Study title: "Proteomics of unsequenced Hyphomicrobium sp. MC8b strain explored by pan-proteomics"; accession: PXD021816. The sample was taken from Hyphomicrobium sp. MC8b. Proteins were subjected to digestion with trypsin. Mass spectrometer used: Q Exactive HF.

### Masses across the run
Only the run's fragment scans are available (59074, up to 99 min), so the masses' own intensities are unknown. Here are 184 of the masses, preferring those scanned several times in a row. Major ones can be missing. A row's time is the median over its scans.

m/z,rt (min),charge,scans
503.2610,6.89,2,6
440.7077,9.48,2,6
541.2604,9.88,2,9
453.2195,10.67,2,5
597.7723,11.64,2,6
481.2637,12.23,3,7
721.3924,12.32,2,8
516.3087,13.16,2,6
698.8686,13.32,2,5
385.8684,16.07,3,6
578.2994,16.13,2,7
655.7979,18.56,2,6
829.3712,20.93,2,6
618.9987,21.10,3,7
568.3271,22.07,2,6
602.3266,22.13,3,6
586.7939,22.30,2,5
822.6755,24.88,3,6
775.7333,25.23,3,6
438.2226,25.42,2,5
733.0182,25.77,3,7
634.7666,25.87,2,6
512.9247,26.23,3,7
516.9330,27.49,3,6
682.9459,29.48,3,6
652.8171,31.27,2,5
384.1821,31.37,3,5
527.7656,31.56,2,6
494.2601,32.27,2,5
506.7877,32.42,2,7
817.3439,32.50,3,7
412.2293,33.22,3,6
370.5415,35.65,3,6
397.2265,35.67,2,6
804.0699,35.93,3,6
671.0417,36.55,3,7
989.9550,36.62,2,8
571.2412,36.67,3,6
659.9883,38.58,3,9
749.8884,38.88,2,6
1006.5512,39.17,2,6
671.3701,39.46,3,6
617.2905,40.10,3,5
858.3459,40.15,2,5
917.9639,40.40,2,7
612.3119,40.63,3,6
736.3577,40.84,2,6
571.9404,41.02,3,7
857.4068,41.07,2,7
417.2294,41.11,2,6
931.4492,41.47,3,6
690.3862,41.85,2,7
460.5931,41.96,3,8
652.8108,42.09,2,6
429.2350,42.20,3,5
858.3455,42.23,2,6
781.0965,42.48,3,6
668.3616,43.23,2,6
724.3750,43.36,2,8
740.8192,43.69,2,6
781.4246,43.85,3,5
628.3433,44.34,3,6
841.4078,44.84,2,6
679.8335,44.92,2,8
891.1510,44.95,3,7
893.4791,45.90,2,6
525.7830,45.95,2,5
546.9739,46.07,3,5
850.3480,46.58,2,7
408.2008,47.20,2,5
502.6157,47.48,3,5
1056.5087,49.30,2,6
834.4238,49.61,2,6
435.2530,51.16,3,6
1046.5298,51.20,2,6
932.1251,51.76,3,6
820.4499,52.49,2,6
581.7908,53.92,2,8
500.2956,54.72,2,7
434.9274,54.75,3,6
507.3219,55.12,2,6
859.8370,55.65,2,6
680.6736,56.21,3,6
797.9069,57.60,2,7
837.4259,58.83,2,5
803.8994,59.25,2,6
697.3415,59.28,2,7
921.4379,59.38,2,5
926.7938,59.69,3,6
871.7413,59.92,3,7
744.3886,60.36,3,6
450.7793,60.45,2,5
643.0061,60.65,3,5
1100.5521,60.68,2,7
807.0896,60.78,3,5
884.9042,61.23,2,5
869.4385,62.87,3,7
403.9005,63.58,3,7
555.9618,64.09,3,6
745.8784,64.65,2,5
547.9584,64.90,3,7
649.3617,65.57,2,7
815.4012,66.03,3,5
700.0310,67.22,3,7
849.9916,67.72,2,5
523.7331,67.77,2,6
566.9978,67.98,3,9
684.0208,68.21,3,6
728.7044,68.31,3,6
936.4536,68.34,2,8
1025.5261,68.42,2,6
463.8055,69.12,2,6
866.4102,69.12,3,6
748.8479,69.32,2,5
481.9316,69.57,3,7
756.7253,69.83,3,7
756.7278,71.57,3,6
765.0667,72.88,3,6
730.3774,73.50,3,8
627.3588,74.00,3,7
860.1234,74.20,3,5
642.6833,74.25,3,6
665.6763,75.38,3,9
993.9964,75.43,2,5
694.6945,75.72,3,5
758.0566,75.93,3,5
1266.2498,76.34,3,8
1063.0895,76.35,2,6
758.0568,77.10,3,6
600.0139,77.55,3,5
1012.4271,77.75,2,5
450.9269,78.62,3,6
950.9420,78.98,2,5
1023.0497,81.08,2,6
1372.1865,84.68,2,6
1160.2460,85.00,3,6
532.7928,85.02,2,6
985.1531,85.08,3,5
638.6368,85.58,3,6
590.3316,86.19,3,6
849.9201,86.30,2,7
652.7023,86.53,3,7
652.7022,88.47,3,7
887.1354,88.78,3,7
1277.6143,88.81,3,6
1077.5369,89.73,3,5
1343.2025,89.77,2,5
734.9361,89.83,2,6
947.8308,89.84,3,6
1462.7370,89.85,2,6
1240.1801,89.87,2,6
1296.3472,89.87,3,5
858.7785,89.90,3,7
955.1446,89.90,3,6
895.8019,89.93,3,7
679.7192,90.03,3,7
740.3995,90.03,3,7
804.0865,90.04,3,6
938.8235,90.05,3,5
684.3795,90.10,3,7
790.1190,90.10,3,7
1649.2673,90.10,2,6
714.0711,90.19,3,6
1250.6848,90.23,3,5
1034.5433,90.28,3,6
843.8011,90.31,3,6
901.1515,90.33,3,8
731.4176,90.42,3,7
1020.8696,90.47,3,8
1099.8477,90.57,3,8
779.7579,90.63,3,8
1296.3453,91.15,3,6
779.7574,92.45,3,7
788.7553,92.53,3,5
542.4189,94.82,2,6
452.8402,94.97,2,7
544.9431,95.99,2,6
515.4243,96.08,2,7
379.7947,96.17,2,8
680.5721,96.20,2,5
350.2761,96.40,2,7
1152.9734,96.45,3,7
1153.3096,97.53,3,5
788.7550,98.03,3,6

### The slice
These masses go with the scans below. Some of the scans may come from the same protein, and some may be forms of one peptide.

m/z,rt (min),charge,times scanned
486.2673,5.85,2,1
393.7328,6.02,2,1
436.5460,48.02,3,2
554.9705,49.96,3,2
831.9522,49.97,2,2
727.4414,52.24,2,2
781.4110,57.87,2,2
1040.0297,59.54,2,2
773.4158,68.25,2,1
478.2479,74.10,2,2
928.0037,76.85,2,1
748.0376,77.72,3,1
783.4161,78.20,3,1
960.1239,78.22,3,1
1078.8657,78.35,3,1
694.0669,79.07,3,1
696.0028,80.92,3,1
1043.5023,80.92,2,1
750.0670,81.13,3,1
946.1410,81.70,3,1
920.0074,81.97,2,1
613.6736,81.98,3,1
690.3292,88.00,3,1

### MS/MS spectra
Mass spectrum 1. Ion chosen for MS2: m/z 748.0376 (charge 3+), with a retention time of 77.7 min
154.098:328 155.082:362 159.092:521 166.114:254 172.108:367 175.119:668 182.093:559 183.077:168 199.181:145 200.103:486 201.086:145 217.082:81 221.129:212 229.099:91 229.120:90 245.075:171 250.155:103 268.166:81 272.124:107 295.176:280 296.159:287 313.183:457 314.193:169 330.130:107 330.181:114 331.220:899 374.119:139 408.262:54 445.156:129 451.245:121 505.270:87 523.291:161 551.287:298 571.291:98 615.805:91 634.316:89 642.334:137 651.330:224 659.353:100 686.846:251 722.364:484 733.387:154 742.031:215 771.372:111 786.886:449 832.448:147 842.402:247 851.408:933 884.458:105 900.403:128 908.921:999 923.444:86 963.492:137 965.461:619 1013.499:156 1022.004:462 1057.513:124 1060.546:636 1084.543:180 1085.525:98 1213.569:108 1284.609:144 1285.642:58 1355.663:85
Likeliest peptide: QALLDEEAAAEAELEAAADRR
Confidence in the match: high
Protein: Ribonuclease E (rne, N0B2L6, Hyphomicrobium denitrificans)
Marked peaks:
166.11: y2²⁺
172.11: a2
175.12: y1
182.09: b2-H2O
183.08: b2-NH3
200.10: b2
201.09: internal EA
217.08: internal DE-CO
229.12: internal LD
245.08: internal DE
272.12: internal EAA
295.18: b3-H2O
296.16: b3-NH3
314.19: y2-NH3
330.13: internal EEA
330.18: y6²⁺
331.22: y2
374.12: internal DEE
408.26: b4-H2O
445.16: internal DEEA
451.25: y8²⁺
523.29: b5-H2O
551.29: y10²⁺
571.29: y5-NH3
615.81: y11²⁺
642.33: y6-NH3
651.33: y12²⁺
659.35: y6
686.85: y13²⁺
722.36: y14²⁺
742.03: p-H2O³⁺
771.37: y7-NH3
786.89: y15²⁺
842.40: y16-H2O²⁺
851.41: y16²⁺
884.46: y8-NH3
900.40: y17-NH3²⁺
908.92: y17²⁺
923.44: b9-H2O
965.46: y18²⁺
1013.50: y9-NH3
1022.00: y19²⁺
1057.51: y20²⁺
1084.54: y10-NH3
1284.61: y12-NH3
1355.66: y13-NH3

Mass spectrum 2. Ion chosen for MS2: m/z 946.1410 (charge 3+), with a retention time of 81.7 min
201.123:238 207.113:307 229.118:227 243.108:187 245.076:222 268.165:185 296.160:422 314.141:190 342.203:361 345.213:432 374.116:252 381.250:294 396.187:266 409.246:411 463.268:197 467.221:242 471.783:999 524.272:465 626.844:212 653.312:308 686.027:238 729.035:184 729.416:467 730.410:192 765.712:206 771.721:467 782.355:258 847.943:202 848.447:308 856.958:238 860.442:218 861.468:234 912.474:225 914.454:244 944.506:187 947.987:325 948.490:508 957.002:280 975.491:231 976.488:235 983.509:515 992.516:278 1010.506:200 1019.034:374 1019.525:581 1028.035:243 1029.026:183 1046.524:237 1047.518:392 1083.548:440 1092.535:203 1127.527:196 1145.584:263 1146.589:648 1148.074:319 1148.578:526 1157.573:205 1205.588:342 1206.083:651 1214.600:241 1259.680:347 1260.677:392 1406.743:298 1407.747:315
Likeliest peptide: (-17.03)-QALLDEEAAAEAELEAAADRRAEALAR
Confidence in the match: fairly high
Protein: Ribonuclease E (rne, N0B2L6, Hyphomicrobium denitrificans)
Marked peaks:
201.12: internal LD-CO
229.12: internal LD
245.08: internal DE
268.17: a3
296.16: b3
342.20: internal LLD
381.25: a4
409.25: b4
463.27: y8-NH3²⁺
471.78: y8²⁺
524.27: b5
626.84: y12-H2O²⁺
653.31: b6
782.36: b7
847.94: y16-H2O²⁺
848.45: y16-NH3²⁺
856.96: y16²⁺
912.47: y17-H2O²⁺
947.99: y18-H2O²⁺
948.49: y18-NH3²⁺
957.00: y18²⁺
983.51: y19-H2O²⁺
992.52: y19²⁺
1019.03: y20-H2O²⁺
1019.53: y20-NH3²⁺
1028.04: y20²⁺
1083.55: y21-H2O²⁺
1148.07: y22-H2O²⁺
1148.58: y22-NH3²⁺
1205.59: y23-H2O²⁺
1206.08: y23-NH3²⁺
1214.60: y23²⁺

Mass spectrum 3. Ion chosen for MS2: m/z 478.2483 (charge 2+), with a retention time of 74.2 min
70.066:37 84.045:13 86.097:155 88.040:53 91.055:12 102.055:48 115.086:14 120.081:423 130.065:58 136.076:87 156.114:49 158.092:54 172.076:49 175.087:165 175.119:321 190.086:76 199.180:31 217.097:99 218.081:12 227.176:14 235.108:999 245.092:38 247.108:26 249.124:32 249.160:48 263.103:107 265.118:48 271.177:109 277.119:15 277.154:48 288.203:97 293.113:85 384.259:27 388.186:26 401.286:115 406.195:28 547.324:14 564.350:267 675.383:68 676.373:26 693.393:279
Likeliest peptide: DFEYLLR
Confidence in the match: high
Protein: Ribonuclease E (rne, N0B2L6, Hyphomicrobium denitrificans)
Marked peaks:
84.05: imm. E-H2O
86.10: imm. L/I
88.04: a1
102.06: imm. E
120.08: imm. F
136.08: imm. Y
158.09: y1-NH3
175.12: y1
199.18: internal LL-CO
227.18: internal LL
235.11: a2
245.09: b2-H2O
249.12: internal FE-CO
249.16: internal YL-CO
263.10: b2
265.12: internal EY-CO
271.18: y2-NH3
277.12: internal FE
277.15: internal YL
288.20: y2
293.11: internal EY
384.26: y3-NH3
388.19: internal EYL-H2O
401.29: y3
406.20: internal EYL
547.32: y4-NH3
564.35: y4
675.38: y5-H2O
693.39: y5

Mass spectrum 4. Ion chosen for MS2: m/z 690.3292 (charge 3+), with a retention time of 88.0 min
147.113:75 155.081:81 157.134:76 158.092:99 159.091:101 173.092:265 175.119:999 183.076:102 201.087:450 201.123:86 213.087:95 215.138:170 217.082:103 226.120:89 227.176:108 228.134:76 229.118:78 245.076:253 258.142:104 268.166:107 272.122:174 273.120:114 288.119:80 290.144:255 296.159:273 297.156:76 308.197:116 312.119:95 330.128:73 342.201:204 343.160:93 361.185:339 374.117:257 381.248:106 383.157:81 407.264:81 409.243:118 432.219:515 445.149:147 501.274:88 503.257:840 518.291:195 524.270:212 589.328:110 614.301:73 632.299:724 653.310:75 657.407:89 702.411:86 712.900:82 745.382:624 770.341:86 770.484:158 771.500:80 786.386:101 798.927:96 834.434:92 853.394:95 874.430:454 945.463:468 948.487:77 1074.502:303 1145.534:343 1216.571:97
Against scan 2, the neutral mass is about 767.44 Da lighter. Shared peaks include scan 2's b3, b4, b5 and b6.
Likeliest peptide: (-17.03)-QALLDEEAAAEAELEAAADR
Confidence in the match: high
Protein: Ribonuclease E (rne, N0B2L6, Hyphomicrobium denitrificans)
Marked peaks:
155.08: a2
158.09: y1-NH3
173.09: internal EA-CO
175.12: y1
183.08: b2
201.09: internal EA
201.12: internal LD-CO
217.08: internal DE-CO
227.18: internal LL
229.12: internal LD
245.08: internal DE
268.17: a3
272.12: internal EAA
273.12: y2-NH3
290.14: y2
296.16: b3
312.12: internal EEA-H2O
330.13: internal EEA
342.20: internal LLD
343.16: internal EAAA
361.19: y3
374.12: internal DEE
381.25: a4
409.24: b4
432.22: y4
503.26: y5
524.27: b5
632.30: y6
653.31: b6
745.38: y7
853.39: b8
874.43: y8
945.46: y9
1074.50: y10
1145.53: y11
1216.57: y12

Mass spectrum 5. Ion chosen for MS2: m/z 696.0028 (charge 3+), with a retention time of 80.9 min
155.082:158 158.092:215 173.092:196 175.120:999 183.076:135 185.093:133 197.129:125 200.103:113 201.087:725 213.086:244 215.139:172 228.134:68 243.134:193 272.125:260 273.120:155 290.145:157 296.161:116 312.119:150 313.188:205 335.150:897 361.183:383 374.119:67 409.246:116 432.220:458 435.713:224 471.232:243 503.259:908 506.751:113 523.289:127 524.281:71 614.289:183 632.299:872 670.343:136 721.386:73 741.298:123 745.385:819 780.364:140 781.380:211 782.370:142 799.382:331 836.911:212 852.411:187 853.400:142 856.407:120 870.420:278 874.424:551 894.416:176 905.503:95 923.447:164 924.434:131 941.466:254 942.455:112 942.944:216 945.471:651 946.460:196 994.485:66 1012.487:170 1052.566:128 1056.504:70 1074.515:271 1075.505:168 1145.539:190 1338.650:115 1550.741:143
Against scan 4, the neutral mass is about 17.02 Da heavier. Shared peaks include scan 4's y4, y5, y6, y7, y8, y9, y10 and y11. Moved by the same mass: that scan's b2 to 200.10, b3 to 313.19, b6 to 670.34, b8 to 870.42.
Likeliest peptide: QALLDEEAAAEAELEAAADR
Confidence in the match: high
Protein: Ribonuclease E (rne, N0B2L6, Hyphomicrobium denitrificans)
Marked peaks:
158.09: y1-NH3
173.09: internal EA-CO
175.12: y1
183.08: b2-NH3
200.10: b2
201.09: internal EA
215.14: internal EL-CO
243.13: internal EL
272.13: internal EAA
273.12: y2-NH3
290.15: y2
296.16: b3-NH3
313.19: b3
361.18: y3
374.12: internal DEE
409.25: b4-NH3
432.22: y4
503.26: y5
523.29: b5-H2O
614.29: y6-H2O
632.30: y6
670.34: b6
745.39: y7
781.38: b7-H2O
799.38: b7
852.41: b8-H2O
853.40: b8-NH3
856.41: y8-H2O
870.42: b8
874.42: y8
923.45: b9-H2O
924.43: b9-NH3
941.47: b9
945.47: y9
994.49: b10-H2O
1012.49: b10
1056.50: y10-H2O
1074.52: y10
1145.54: y11

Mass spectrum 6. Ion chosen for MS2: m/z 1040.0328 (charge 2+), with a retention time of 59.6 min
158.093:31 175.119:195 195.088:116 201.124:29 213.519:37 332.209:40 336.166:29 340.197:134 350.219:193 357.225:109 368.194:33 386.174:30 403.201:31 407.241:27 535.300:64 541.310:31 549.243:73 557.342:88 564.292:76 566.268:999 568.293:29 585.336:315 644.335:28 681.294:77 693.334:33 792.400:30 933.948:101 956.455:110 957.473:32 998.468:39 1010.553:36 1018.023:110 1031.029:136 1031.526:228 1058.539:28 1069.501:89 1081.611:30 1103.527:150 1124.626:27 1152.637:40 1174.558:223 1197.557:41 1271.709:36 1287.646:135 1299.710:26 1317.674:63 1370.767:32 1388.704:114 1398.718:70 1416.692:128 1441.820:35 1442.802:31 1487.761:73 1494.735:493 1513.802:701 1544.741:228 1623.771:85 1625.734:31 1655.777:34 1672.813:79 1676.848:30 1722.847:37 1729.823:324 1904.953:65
Likeliest peptide: VTRVEPSLQAAFVDYGGNR
Confidence in the match: high
Protein: Ribonuclease E (rne, N0B2L6, Hyphomicrobium denitrificans)
Marked peaks:
158.09: y1-NH3
175.12: y1
201.12: b2
340.20: b3-NH3
357.23: b3
386.17: y4-NH3
403.20: y4
541.31: b10²⁺
549.24: y5-NH3
557.34: a5
566.27: y5
585.34: b5
681.29: y6
998.47: y9
1031.03: p-H2O²⁺
1031.53: p-NH3²⁺
1069.50: y10
1081.61: b10
1152.64: b11
1197.56: y11
1271.71: a12
1299.71: b12
1494.74: y14
1513.80: b14
1623.77: y15
1722.85: y16
1904.95: b18

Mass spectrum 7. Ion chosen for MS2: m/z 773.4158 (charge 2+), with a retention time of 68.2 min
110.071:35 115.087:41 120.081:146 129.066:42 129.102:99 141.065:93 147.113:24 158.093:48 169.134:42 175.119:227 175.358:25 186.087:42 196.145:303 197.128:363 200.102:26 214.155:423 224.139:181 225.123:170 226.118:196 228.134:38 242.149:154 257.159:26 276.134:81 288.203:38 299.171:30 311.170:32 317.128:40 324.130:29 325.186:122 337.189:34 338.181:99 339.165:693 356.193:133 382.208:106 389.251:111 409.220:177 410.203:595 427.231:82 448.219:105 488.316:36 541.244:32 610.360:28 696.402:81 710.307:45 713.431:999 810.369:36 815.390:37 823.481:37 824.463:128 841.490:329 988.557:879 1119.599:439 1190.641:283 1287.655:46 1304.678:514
Likeliest peptide: QLNAMFQPQVTLR
Confidence in the match: high
Protein: Ribonuclease E (rne, N0B2L6, Hyphomicrobium denitrificans)
Marked peaks:
120.08: imm. F
158.09: y1-NH3
175.12: y1
186.09: internal NA
214.16: a2
224.14: b2-H2O
225.12: b2-NH3
226.12: internal QP
228.13: internal LN
242.15: b2
276.13: internal FQ
288.20: y2
299.17: internal LNA
317.13: internal NAM
325.19: internal PQV
338.18: b3-H2O
339.17: b3-NH3
356.19: b3
389.25: y3
409.22: b4-H2O
410.20: b4-NH3
427.23: b4
488.32: y4
541.24: b5-NH3
696.40: y6-NH3
713.43: y6
815.39: b7-H2O
823.48: y7-H2O
824.46: y7-NH3
841.49: y7
988.56: y8
1119.60: y9
1190.64: y10
1287.66: y11-NH3
1304.68: y11

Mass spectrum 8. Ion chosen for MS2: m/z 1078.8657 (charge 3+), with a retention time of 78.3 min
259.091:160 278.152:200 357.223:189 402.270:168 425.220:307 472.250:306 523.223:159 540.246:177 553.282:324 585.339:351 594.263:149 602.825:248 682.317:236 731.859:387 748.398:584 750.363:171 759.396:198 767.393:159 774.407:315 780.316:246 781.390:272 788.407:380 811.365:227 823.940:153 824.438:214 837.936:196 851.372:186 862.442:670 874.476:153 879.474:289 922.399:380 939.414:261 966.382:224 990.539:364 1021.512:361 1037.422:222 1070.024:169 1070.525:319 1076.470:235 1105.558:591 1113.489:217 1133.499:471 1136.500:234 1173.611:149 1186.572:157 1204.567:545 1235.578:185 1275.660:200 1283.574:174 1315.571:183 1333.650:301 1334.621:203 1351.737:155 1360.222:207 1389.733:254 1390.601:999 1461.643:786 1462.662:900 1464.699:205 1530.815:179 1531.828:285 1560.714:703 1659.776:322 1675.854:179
Likeliest peptide: SIRDLYNKDVEEIVVAGEAGHQEAADFMK
Confidence in the match: high
Protein: Ribonuclease E (rne, N0B2L6, Hyphomicrobium denitrificans)
Marked peaks:
259.09: internal EE
278.15: y2
357.22: b3
425.22: y3
472.25: b4
523.22: y4-NH3
540.25: y4
553.28: b9²⁺
585.34: b5
594.26: y5-NH3
602.83: b10²⁺
682.32: y6
731.86: b12²⁺
748.40: b6
788.41: b13²⁺
811.37: y7
837.94: b14²⁺
862.44: b7
922.40: y8-NH3
939.41: y8
990.54: b8
1076.47: y9
1105.56: b9
1133.50: y10
1235.58: y23-NH3²⁺
1315.57: y12-H2O
1333.65: b11
1390.60: y13
1461.64: y14
1560.71: y15
1659.78: y16

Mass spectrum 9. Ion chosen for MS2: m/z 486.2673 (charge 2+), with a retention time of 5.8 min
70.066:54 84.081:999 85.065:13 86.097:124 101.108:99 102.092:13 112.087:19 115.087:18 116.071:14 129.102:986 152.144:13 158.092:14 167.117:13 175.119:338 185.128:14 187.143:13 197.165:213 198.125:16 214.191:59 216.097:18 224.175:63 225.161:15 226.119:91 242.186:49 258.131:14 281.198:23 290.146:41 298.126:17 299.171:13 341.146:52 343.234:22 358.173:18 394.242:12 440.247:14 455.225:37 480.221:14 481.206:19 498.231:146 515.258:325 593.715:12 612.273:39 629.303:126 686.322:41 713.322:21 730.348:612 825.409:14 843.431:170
Likeliest peptide: KITNPQDR
Confidence in the match: high
Protein: Ribonuclease E (rne, N0B2L6, Hyphomicrobium denitrificans)
Marked peaks:
70.07: imm. P
84.08: imm. K-NH3
86.10: imm. L/I
101.11: a1
112.09: imm. R-NH3
158.09: y1-NH3
175.12: y1
198.13: internal PQ-CO
214.19: a2
216.10: internal TN
224.18: b2-H2O
225.16: b2-NH3
226.12: internal PQ
242.19: b2
258.13: y4²⁺
290.15: y2
341.15: internal PQD
343.23: b3
440.25: b4-NH3
498.23: y4-NH3
515.26: y4
612.27: y5-NH3
629.30: y5
713.32: y6-NH3
730.35: y6
843.43: y7

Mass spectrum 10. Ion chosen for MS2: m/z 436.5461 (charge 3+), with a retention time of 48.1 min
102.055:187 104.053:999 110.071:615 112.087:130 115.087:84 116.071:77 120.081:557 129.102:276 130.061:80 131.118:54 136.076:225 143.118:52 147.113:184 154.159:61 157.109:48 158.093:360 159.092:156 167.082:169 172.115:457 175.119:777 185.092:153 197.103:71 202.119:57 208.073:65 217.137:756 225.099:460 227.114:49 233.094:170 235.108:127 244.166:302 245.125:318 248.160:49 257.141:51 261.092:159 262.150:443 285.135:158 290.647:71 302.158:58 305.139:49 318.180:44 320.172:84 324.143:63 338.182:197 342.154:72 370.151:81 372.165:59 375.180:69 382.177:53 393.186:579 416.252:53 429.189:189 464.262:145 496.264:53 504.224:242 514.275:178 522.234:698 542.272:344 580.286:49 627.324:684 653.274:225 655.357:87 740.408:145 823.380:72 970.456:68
Likeliest peptide: ISHFGLMEMSR
Confidence in the match: high
Protein: Ribonuclease E (rne, N0B2L6, Hyphomicrobium denitrificans)
Marked peaks:
102.06: imm. E
104.05: imm. M
110.07: imm. H
112.09: imm. R-NH3
120.08: imm. F
157.11: y1-H2O
158.09: y1-NH3
175.12: y1
197.10: internal SH-CO
225.10: internal SH
233.09: internal ME-CO
245.13: y2-NH3
257.14: internal HF-CO
261.09: internal ME
262.15: y2
285.14: internal HF
318.18: internal FGL
320.17: b3-H2O
338.18: b3
342.15: internal HFG
372.17: internal SHF
375.18: y3-H2O
429.19: internal SHFG
504.22: y4-H2O
514.28: a5
522.23: y4
542.27: b5
653.27: y5
655.36: b6
823.38: y7
970.46: y8

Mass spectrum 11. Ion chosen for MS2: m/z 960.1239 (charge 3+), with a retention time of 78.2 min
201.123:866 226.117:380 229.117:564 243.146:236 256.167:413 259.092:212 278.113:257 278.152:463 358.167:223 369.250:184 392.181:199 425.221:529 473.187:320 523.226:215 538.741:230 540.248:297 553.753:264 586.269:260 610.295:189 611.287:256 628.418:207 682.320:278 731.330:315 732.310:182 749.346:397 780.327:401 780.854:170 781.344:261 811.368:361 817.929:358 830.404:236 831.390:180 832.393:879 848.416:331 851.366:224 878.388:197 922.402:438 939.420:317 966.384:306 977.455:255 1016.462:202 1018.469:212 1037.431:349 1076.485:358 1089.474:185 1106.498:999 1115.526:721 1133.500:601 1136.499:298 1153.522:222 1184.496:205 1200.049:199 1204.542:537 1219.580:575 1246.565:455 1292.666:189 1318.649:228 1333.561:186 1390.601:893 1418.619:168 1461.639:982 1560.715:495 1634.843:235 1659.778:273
Compared with scan 8, the neutral mass is about 356.23 Da lighter. Shared peaks include scan 8's y7, y8, y9, y10, y13, y14, y15 and y16. Moved by the same mass, divided by the ion's charge: that scan's b5 to 229.12 (b2 here), b6 to 392.18 (b3 here), b9 to 749.35 (b6 here), b12²⁺ to 553.75 (b9²⁺ here), b13²⁺ to 610.30 (b10²⁺ here).
Likeliest peptide: DLYNKDVEEIVVAGEAGHQEAADFMK
Confidence in the match: high
Protein: Ribonuclease E (rne, N0B2L6, Hyphomicrobium denitrificans)
Marked peaks:
201.12: a2
229.12: b2
243.15: internal NK
259.09: internal EE
278.11: internal YN
278.15: y2
392.18: b3
425.22: y3
473.19: internal DVEE
523.23: y4-NH3
538.74: y9²⁺
540.25: y4
553.75: b9²⁺
610.30: b10²⁺
611.29: y5
682.32: y6
731.33: y14²⁺
732.31: b6-NH3
749.35: b6
780.85: y15²⁺
811.37: y7
830.40: y16²⁺
831.39: b7-NH3
848.42: b7
922.40: y8-NH3
939.42: y8
977.46: b8
1076.49: y9
1089.47: b9-NH3
1106.50: b9
1133.50: y10
1204.54: y11
1219.58: b10
1318.65: b11
1390.60: y13
1461.64: y14
1560.72: y15
1659.78: y16

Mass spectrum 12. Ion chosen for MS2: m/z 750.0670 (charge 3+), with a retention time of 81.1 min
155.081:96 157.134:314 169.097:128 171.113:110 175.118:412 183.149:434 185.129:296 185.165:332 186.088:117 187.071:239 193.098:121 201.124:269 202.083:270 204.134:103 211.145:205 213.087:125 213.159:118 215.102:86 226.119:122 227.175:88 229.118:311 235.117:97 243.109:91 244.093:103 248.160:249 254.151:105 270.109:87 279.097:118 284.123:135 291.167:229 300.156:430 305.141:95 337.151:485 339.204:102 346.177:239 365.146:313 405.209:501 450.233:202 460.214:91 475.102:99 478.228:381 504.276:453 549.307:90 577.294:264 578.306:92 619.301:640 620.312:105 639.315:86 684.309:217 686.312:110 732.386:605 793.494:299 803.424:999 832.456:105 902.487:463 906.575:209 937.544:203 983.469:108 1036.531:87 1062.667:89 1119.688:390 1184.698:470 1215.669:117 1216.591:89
Likeliest peptide: SGGYIVINQTEALVAIDVNSGK
Confidence in the match: high
Protein: Ribonuclease E (rne, N0B2L6, Hyphomicrobium denitrificans)
Marked peaks:
202.08: b3
204.13: y2
291.17: y3
300.16: internal AID
337.15: a4
365.15: b4
405.21: y4
450.23: a5
460.21: b5-H2O
478.23: b5
504.28: y5
577.29: b6
619.30: y6
732.39: y7
803.42: y8
902.49: y9
1215.67: y12
1216.59: b12-NH3

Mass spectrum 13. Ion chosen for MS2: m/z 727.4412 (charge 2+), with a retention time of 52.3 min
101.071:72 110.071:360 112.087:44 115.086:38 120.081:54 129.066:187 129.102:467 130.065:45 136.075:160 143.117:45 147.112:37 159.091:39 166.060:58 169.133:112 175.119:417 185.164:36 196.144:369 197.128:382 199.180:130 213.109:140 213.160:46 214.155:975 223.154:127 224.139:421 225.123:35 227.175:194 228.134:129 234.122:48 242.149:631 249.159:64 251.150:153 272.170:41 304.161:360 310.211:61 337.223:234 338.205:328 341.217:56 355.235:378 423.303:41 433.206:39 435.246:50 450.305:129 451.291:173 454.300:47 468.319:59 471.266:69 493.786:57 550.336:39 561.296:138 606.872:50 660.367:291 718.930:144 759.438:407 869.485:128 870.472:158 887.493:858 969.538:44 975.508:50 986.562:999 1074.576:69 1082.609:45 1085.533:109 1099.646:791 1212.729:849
Likeliest peptide: QIILVQVVKEER
Confidence in the match: high
Protein: Ribonuclease E (rne, N0B2L6, Hyphomicrobium denitrificans)
Marked peaks:
101.07: a1
112.09: imm. R-NH3
175.12: y1
185.16: internal LV-CO
199.18: internal II-CO
213.16: internal LV
214.16: a2
224.14: b2-H2O
225.12: b2-NH3
227.18: internal II
228.13: internal VQ
242.15: b2
304.16: y2
337.22: b3-H2O
338.21: b3-NH3
341.22: internal LVQ
355.24: b3
433.21: y3
435.25: y7-H2O²⁺
450.31: b4-H2O
451.29: b4-NH3
454.30: internal ILVQ
468.32: b4
493.79: y8²⁺
550.34: y9²⁺
561.30: y4
606.87: y10²⁺
660.37: y5
718.93: p-NH3²⁺
759.44: y6
869.49: y7-H2O
870.47: y7-NH3
887.49: y7
969.54: y8-NH3
986.56: y8
1082.61: y9-NH3
1099.65: y9
1212.73: y10

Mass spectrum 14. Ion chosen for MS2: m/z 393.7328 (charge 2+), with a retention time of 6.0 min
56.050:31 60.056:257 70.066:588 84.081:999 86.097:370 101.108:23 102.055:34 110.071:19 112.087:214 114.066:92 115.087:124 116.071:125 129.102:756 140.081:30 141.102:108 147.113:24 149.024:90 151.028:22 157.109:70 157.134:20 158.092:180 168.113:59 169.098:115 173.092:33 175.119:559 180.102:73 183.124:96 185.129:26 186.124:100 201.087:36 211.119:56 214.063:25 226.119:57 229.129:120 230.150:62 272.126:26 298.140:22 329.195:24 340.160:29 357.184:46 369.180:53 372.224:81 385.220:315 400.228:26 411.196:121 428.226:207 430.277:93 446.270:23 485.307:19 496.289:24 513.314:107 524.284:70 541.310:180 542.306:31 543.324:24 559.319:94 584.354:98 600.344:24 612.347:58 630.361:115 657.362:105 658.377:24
Likeliest peptide: RAEALAR
Confidence in the match: high
Protein: Ribonuclease E (rne, N0B2L6, Hyphomicrobium denitrificans)
Marked peaks:
86.10: imm. L/I
102.06: imm. E
112.09: imm. R-NH3
157.11: y1-H2O
158.09: y1-NH3
175.12: y1
211.12: b2-NH3
229.13: y2-NH3
272.13: internal AEA
329.20: a3
340.16: b3-NH3
385.22: p-NH3²⁺
400.23: a4
411.20: b4-NH3
428.23: b4
430.28: y4
513.31: a5
524.28: b5-NH3
541.31: b5
559.32: y5
584.35: a6
612.35: b6
630.36: y6

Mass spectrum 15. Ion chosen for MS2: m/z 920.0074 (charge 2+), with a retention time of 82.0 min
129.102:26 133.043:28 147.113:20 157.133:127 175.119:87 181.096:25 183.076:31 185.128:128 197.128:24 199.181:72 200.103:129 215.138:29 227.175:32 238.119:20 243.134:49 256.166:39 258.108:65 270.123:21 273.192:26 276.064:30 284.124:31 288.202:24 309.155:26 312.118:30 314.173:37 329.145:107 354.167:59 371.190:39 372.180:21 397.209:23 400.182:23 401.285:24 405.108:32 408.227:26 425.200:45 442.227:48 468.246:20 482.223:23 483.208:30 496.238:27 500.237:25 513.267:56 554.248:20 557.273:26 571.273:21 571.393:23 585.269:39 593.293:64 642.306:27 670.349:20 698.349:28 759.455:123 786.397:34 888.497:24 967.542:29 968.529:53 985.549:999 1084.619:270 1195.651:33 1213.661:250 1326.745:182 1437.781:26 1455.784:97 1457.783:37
Likeliest peptide: AIAQELEVPEGMGLIIR
Confidence in the match: high
Protein: Ribonuclease E (rne, N0B2L6, Hyphomicrobium denitrificans)
Marked peaks:
157.13: a2
175.12: y1
185.13: b2
197.13: internal VP
199.18: internal LI-CO
200.10: internal AQ
215.14: internal EL-CO
227.18: internal LI
243.13: internal EL
256.17: b3
258.11: internal QE
284.12: internal PEG
288.20: y2
329.15: internal AQE
371.19: internal QEL
401.29: y3
442.23: internal IAQE
496.24: b5-NH3
500.24: internal QELE
513.27: b5
571.39: y5
585.27: internal PEGMGL
759.46: y7
888.50: y8
967.54: y9-H2O
968.53: y9-NH3
985.55: y9
1084.62: y10
1195.65: y11-H2O
1213.66: y11
1326.75: y12
1437.78: y13-H2O
1455.78: y13

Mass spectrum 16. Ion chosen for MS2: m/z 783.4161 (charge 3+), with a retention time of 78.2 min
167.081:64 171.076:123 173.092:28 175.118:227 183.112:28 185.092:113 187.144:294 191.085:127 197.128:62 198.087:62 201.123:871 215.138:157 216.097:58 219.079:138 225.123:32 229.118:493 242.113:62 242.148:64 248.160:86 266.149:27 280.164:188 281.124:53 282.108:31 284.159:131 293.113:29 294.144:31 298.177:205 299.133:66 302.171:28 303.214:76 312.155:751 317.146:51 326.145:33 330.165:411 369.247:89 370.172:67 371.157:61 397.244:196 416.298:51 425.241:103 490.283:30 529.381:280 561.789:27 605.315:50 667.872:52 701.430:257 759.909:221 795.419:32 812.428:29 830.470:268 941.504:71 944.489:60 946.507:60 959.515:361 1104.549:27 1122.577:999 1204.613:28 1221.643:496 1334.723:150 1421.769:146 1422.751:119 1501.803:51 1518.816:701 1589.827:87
Likeliest peptide: DLTLQSTAPSLVYEEGDLIKR
Confidence in the match: high
Protein: Ribonuclease E (rne, N0B2L6, Hyphomicrobium denitrificans)
Marked peaks:
167.08: internal PS-H2O
173.09: internal TA
175.12: y1
185.09: internal PS
187.14: internal LT-CO
197.13: internal LT-H2O
198.09: internal QS-H2O
201.12: a2
215.14: internal LT
216.10: internal QS
229.12: b2
242.15: internal LQ
280.16: internal PSL-H2O
293.11: internal YE
298.18: internal PSL
299.13: internal QST-H2O
302.17: a3
303.21: y2
312.16: b3-H2O
317.15: internal QST
330.17: b3
397.24: internal PSLV
416.30: y3
425.24: b4-H2O
529.38: y4
561.79: y9²⁺
667.87: y11²⁺
701.43: y6
759.91: y13²⁺
830.47: y7
941.50: y8-H2O
944.49: y17-H2O²⁺
959.52: y8
1122.58: y9
1204.61: y10-NH3
1221.64: y10
1334.72: y11
1421.77: y12
1518.82: y13

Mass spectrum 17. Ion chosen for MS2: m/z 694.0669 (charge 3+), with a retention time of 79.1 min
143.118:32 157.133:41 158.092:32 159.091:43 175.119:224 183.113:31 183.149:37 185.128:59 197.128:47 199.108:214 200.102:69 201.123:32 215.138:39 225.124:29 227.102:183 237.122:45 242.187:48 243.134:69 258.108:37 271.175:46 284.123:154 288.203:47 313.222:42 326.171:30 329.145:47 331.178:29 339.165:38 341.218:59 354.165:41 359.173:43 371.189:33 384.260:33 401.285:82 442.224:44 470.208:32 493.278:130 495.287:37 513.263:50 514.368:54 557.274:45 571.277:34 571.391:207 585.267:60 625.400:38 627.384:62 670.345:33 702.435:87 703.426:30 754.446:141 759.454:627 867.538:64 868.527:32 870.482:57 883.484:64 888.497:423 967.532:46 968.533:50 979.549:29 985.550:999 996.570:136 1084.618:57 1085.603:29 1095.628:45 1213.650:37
Compared with scan 15, this peptide measures about 241.18 Da heavier. The peaks in common include that scan's y2, y3, y5, y7, y8, y9, y10 and y11. Moved by the same mass: scan 15's b5 to 754.45 (b7 here).
Likeliest peptide: LKAIAQELEVPEGMGLIIR
Confidence in the match: high
Protein: Ribonuclease E (rne, N0B2L6, Hyphomicrobium denitrificans)
Marked peaks:
157.13: internal AI-CO
158.09: y1-NH3
175.12: y1
185.13: internal AI
197.13: internal VP
199.11: internal PE-CO
200.10: internal AQ
215.14: internal EL-CO
225.12: internal EL-H2O
227.10: internal PE
242.19: b2
243.13: internal EL
258.11: internal QE
271.18: y2-NH3
284.12: internal PEG
288.20: y2
313.22: b3
326.17: internal EVP
329.15: internal AQE
359.17: internal GMGL
371.19: internal QEL
384.26: y3-NH3
401.29: y3
493.28: y9²⁺
514.37: y4
571.39: y5
585.27: internal PEGMGL
625.40: b6
702.44: y6
754.45: b7
759.45: y7
867.54: b8
870.48: y8-H2O
888.50: y8
967.53: y9-H2O
968.53: y9-NH3
979.55: b9-NH3
985.55: y9
996.57: b9
1084.62: y10
1095.63: b10
1213.65: y11

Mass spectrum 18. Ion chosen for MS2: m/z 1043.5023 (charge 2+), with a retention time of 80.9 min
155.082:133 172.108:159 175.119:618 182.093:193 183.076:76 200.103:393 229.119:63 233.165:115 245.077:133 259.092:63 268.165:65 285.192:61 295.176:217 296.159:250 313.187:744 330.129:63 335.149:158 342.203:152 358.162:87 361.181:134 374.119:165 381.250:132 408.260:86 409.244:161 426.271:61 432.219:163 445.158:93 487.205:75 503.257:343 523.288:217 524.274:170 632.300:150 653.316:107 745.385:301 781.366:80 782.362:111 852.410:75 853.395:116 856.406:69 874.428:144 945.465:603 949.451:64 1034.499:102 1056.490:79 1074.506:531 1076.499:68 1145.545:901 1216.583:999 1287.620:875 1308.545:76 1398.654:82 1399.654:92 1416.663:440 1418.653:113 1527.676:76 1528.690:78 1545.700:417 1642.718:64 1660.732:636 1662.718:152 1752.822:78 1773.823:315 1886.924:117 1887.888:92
Same neutral mass as scan 5, at another charge and at about the same time. Recurring here: scan 5's y4, y5, y6, y7, y8, y9, y10 and y11.
Likeliest peptide: QALLDEEAAAEAELEAAADR
Confidence in the match: high
Protein: Ribonuclease E (rne, N0B2L6, Hyphomicrobium denitrificans)
Marked peaks:
172.11: a2
175.12: y1
182.09: b2-H2O
183.08: b2-NH3
200.10: b2
229.12: internal LD
245.08: internal DE
259.09: internal EE
285.19: a3
295.18: b3-H2O
296.16: b3-NH3
313.19: b3
330.13: internal EEA
342.20: internal LLD
358.16: internal LDE
361.18: y3
374.12: internal DEE
408.26: b4-H2O
409.24: b4-NH3
426.27: b4
432.22: y4
445.16: internal DEEA
487.21: internal LDEE
503.26: y5
523.29: b5-H2O
524.27: b5-NH3
632.30: y6
653.32: b6-NH3
745.39: y7
781.37: b7-H2O
782.36: b7-NH3
852.41: b8-H2O
853.40: b8-NH3
874.43: y8
945.47: y9
1034.50: p-H2O²⁺
1056.49: y10-H2O
1074.51: y10
1145.55: y11
1216.58: y12
1287.62: y13
1398.65: y14-H2O
1399.65: y14-H2O M+1
1416.66: y14
1528.69: y15-NH3
1545.70: y15
1642.72: y16-H2O
1660.73: y16
1773.82: y17

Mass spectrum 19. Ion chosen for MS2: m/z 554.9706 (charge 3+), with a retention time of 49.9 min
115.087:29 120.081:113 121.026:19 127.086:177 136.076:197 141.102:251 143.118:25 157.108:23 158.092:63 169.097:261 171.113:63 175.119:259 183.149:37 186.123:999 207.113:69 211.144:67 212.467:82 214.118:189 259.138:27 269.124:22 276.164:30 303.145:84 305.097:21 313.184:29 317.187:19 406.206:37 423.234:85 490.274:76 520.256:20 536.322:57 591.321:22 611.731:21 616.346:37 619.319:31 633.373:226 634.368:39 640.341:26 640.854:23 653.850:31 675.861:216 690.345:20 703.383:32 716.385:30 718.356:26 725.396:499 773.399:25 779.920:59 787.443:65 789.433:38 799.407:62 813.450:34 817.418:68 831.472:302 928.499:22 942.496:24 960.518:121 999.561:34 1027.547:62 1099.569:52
Likeliest peptide: NVVAYREPTPLFTR
Confidence in the match: high
Protein: Ribonuclease E (rne, N0B2L6, Hyphomicrobium denitrificans)
Marked peaks:
120.08: imm. F
136.08: imm. Y
143.12: internal VA-CO
157.11: y1-H2O
158.09: y1-NH3
171.11: internal VA
175.12: y1
183.15: internal PL-CO
186.12: a2
211.14: internal PL
214.12: b2
259.14: y2-NH3
276.16: y2
313.18: b3
317.19: y5²⁺
406.21: y3-NH3
423.23: y3
490.27: internal VAYR
536.32: y4
616.35: y5-NH3
633.37: y5
640.34: y10²⁺
675.86: y11²⁺
703.38: b6
716.39: y12-H2O²⁺
725.40: y12²⁺
813.45: y7-H2O
831.47: y7
942.50: y8-H2O
960.52: y8

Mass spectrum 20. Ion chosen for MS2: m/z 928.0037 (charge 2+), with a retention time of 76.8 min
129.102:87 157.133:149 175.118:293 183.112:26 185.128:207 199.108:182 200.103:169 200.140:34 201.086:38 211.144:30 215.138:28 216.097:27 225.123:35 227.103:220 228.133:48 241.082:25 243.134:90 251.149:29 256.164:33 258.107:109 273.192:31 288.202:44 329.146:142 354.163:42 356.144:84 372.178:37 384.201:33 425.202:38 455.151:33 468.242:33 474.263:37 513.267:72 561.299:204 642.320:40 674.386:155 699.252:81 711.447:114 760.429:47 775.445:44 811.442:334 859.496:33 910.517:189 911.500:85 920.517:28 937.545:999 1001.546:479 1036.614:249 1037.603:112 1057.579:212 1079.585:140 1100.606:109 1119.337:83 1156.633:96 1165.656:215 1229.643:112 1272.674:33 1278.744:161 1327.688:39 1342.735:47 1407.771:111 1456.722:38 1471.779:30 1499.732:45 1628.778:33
Compared with scan 15, the neutral mass is about 15.99 Da heavier. The peaks in common include that scan's b2, b3, b5, y1 and y2. Shifted by that mass: scan 15's y7 to 775.45, y9 to 1001.55, y10 to 1100.61, y11 to 1229.64, y12 to 1342.74.
Likeliest peptide: AIAQELEVPEGM(+15.99)GLIIR
Confidence in the match: high
Protein: Ribonuclease E (rne, N0B2L6, Hyphomicrobium denitrificans)
Marked peaks:
157.13: a2
175.12: y1
185.13: b2
256.16: b3
288.20: y2
329.15: internal AQE
354.16: internal ELE-H2O
372.18: internal ELE
513.27: b5
711.45: y7-CH4SO
775.45: y7
937.55: y9-CH4SO
1001.55: y9
1036.61: y10-CH4SO
1100.61: y10
1165.66: y11-CH4SO
1229.64: y11
1278.74: y12-CH4SO
1342.74: y12
1407.77: y13-CH4SO
1471.78: y13

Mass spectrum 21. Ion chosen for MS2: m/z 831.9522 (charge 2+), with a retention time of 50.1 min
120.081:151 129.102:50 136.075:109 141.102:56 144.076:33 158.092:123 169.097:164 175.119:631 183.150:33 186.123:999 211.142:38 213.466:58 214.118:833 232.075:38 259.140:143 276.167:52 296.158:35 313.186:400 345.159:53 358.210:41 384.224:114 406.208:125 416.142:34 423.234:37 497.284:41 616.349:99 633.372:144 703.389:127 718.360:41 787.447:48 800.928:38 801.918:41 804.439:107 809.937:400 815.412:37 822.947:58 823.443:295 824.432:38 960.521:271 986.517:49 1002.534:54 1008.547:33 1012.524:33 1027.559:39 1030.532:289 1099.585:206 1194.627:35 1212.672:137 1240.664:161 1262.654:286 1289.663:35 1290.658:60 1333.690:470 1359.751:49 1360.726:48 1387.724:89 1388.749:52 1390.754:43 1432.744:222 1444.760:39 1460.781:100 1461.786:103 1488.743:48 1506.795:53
Same neutral mass as scan 19, at another charge and at about the same time. Shared peaks include that scan's b2, b3, b6, y1, y2, y3, y5 and y8.
Likeliest peptide: NVVAYREPTPLFTR
Confidence in the match: high
Protein: Ribonuclease E (rne, N0B2L6, Hyphomicrobium denitrificans)
Marked peaks:
120.08: imm. F
136.08: imm. Y
158.09: y1-NH3
175.12: y1
183.15: internal PL-CO
186.12: a2
211.14: internal PL
214.12: b2
259.14: y2-NH3
276.17: y2
296.16: b3-NH3
313.19: b3
358.21: internal PLF
384.22: b4
406.21: y3-NH3
423.23: y3
616.35: y5-NH3
633.37: y5
703.39: b6
815.41: b7-NH3
822.95: p-H2O²⁺
823.44: p-NH3²⁺
960.52: y8
1002.53: a9
1012.52: b9-H2O
1030.53: b9
1099.59: y9-NH3
1212.67: a11
1240.66: b11
1262.65: y10-NH3
1333.69: y11-NH3

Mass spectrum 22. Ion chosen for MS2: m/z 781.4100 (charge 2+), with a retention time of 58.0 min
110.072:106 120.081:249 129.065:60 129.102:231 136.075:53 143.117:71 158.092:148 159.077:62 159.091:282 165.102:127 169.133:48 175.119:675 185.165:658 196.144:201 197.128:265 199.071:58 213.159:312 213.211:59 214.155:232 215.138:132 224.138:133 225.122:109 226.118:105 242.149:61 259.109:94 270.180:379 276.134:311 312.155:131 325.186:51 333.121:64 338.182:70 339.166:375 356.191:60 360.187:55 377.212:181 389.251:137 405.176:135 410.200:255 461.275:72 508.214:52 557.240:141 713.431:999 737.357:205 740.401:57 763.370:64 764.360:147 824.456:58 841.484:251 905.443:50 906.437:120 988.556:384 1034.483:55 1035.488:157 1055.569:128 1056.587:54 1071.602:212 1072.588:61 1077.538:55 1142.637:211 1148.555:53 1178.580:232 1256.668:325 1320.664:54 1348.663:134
Against scan 7, the neutral mass is about 15.99 Da heavier. Shared peaks include scan 7's b2, b3, y1, y3, y6, y7 and y8. Shifted by that mass: scan 7's y11 to 1320.66.
Likeliest peptide: QLNAM(+15.99)FQPQVTLR
Confidence in the match: high
Protein: Ribonuclease E (rne, N0B2L6, Hyphomicrobium denitrificans)
Marked peaks:
120.08: imm. F
158.09: y1-NH3
175.12: y1
214.16: a2
224.14: b2-H2O
225.12: b2-NH3
242.15: b2
325.19: internal PQV
333.12: internal NAM(+15.99)
338.18: b3-H2O
339.17: b3-NH3
356.19: b3
389.25: y3
410.20: b4-NH3
557.24: b5-NH3
713.43: y6
824.46: y7-NH3
841.48: y7
988.56: y8
1256.67: y11-CH4SO
1320.66: y11

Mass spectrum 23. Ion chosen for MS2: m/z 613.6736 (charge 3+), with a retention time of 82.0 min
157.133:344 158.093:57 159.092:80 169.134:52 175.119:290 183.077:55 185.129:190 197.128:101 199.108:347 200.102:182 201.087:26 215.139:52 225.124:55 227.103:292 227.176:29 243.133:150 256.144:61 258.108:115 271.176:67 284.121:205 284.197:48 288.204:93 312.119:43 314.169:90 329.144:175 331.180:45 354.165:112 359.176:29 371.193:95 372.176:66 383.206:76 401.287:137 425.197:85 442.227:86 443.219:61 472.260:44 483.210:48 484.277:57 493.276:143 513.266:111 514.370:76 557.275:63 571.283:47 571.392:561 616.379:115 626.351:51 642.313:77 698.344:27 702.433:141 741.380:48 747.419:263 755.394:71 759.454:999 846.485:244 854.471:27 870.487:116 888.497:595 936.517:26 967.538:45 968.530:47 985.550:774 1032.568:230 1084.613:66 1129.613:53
The same neutral mass as scan 15, in a different charge state and at about the same time. The peaks in common include that scan's y1, y2, y3, y5, y7, y8, y9 and y10.
Likeliest peptide: AIAQELEVPEGMGLIIR
Confidence in the match: high
Protein: Ribonuclease E (rne, N0B2L6, Hyphomicrobium denitrificans)
Marked peaks:
157.13: a2
158.09: y1-NH3
169.13: internal VP-CO
175.12: y1
185.13: b2
197.13: internal VP
199.11: internal PE-CO
200.10: internal AQ
215.14: internal EL-CO
225.12: internal EL-H2O
227.10: internal PE
227.18: internal LI
243.13: internal EL
258.11: internal QE
271.18: y2-NH3
284.20: internal GLI
288.20: y2
329.14: internal AQE
354.17: internal ELE-H2O
359.18: internal GMGL
371.19: internal QEL
372.18: internal ELE
401.29: y3
442.23: internal IAQE
484.28: y9-H2O²⁺
493.28: y9²⁺
513.27: b5
514.37: y4
571.39: y5
626.35: b6
702.43: y6
755.39: b7
759.45: y7
870.49: y8-H2O
888.50: y8
967.54: y9-H2O
968.53: y9-NH3
985.55: y9
1084.61: y10

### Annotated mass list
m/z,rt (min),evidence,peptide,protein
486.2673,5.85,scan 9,KITNPQDR,rne
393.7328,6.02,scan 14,RAEALAR,rne
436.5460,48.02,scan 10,ISHFGLMEMSR,rne
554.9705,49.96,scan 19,NVVAYREPTPLFTR,rne
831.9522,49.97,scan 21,NVVAYREPTPLFTR,rne
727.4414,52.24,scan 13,QIILVQVVKEER,rne
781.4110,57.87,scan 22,QLNAM(+15.99)FQPQVTLR,rne
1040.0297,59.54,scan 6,VTRVEPSLQAAFVDYGGNR,rne
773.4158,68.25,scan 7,QLNAMFQPQVTLR,rne
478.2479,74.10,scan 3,DFEYLLR,rne
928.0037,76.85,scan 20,AIAQELEVPEGM(+15.99)GLIIR,rne
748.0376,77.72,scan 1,QALLDEEAAAEAELEAAADRR,rne
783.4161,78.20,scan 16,DLTLQSTAPSLVYEEGDLIKR,rne
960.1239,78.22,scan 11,DLYNKDVEEIVVAGEAGHQEAADFMK,rne
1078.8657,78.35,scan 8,SIRDLYNKDVEEIVVAGEAGHQEAADFMK,rne
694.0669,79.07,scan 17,LKAIAQELEVPEGMGLIIR,rne
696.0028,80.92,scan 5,QALLDEEAAAEAELEAAADR,rne
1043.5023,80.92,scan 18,QALLDEEAAAEAELEAAADR,rne
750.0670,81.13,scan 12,SGGYIVINQTEALVAIDVNSGK,rne
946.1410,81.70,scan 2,(-17.03)-QALLDEEAAAEAELEAAADRRAEALAR,rne
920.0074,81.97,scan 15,AIAQELEVPEGMGLIIR,rne
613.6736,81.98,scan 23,AIAQELEVPEGMGLIIR,rne
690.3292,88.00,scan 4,(-17.03)-QALLDEEAAAEAELEAAADR,rne

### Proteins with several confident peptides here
- Scans 1, 2, 3, 4, 5, 6, 7, 8, 9, 10, 11, 12, 13, 14, 15, 16, 17, 18, 19, 20, 21, 22 and 23: 17 peptides of Ribonuclease E (rne, N0B2L6, Hyphomicrobium denitrificans). These scans cover residues 48-66, 88-114, 298-309, 342-349, 352-370, 384-390, 397-446, 455-468, 474-508 and 579-589 of its 1003 residues.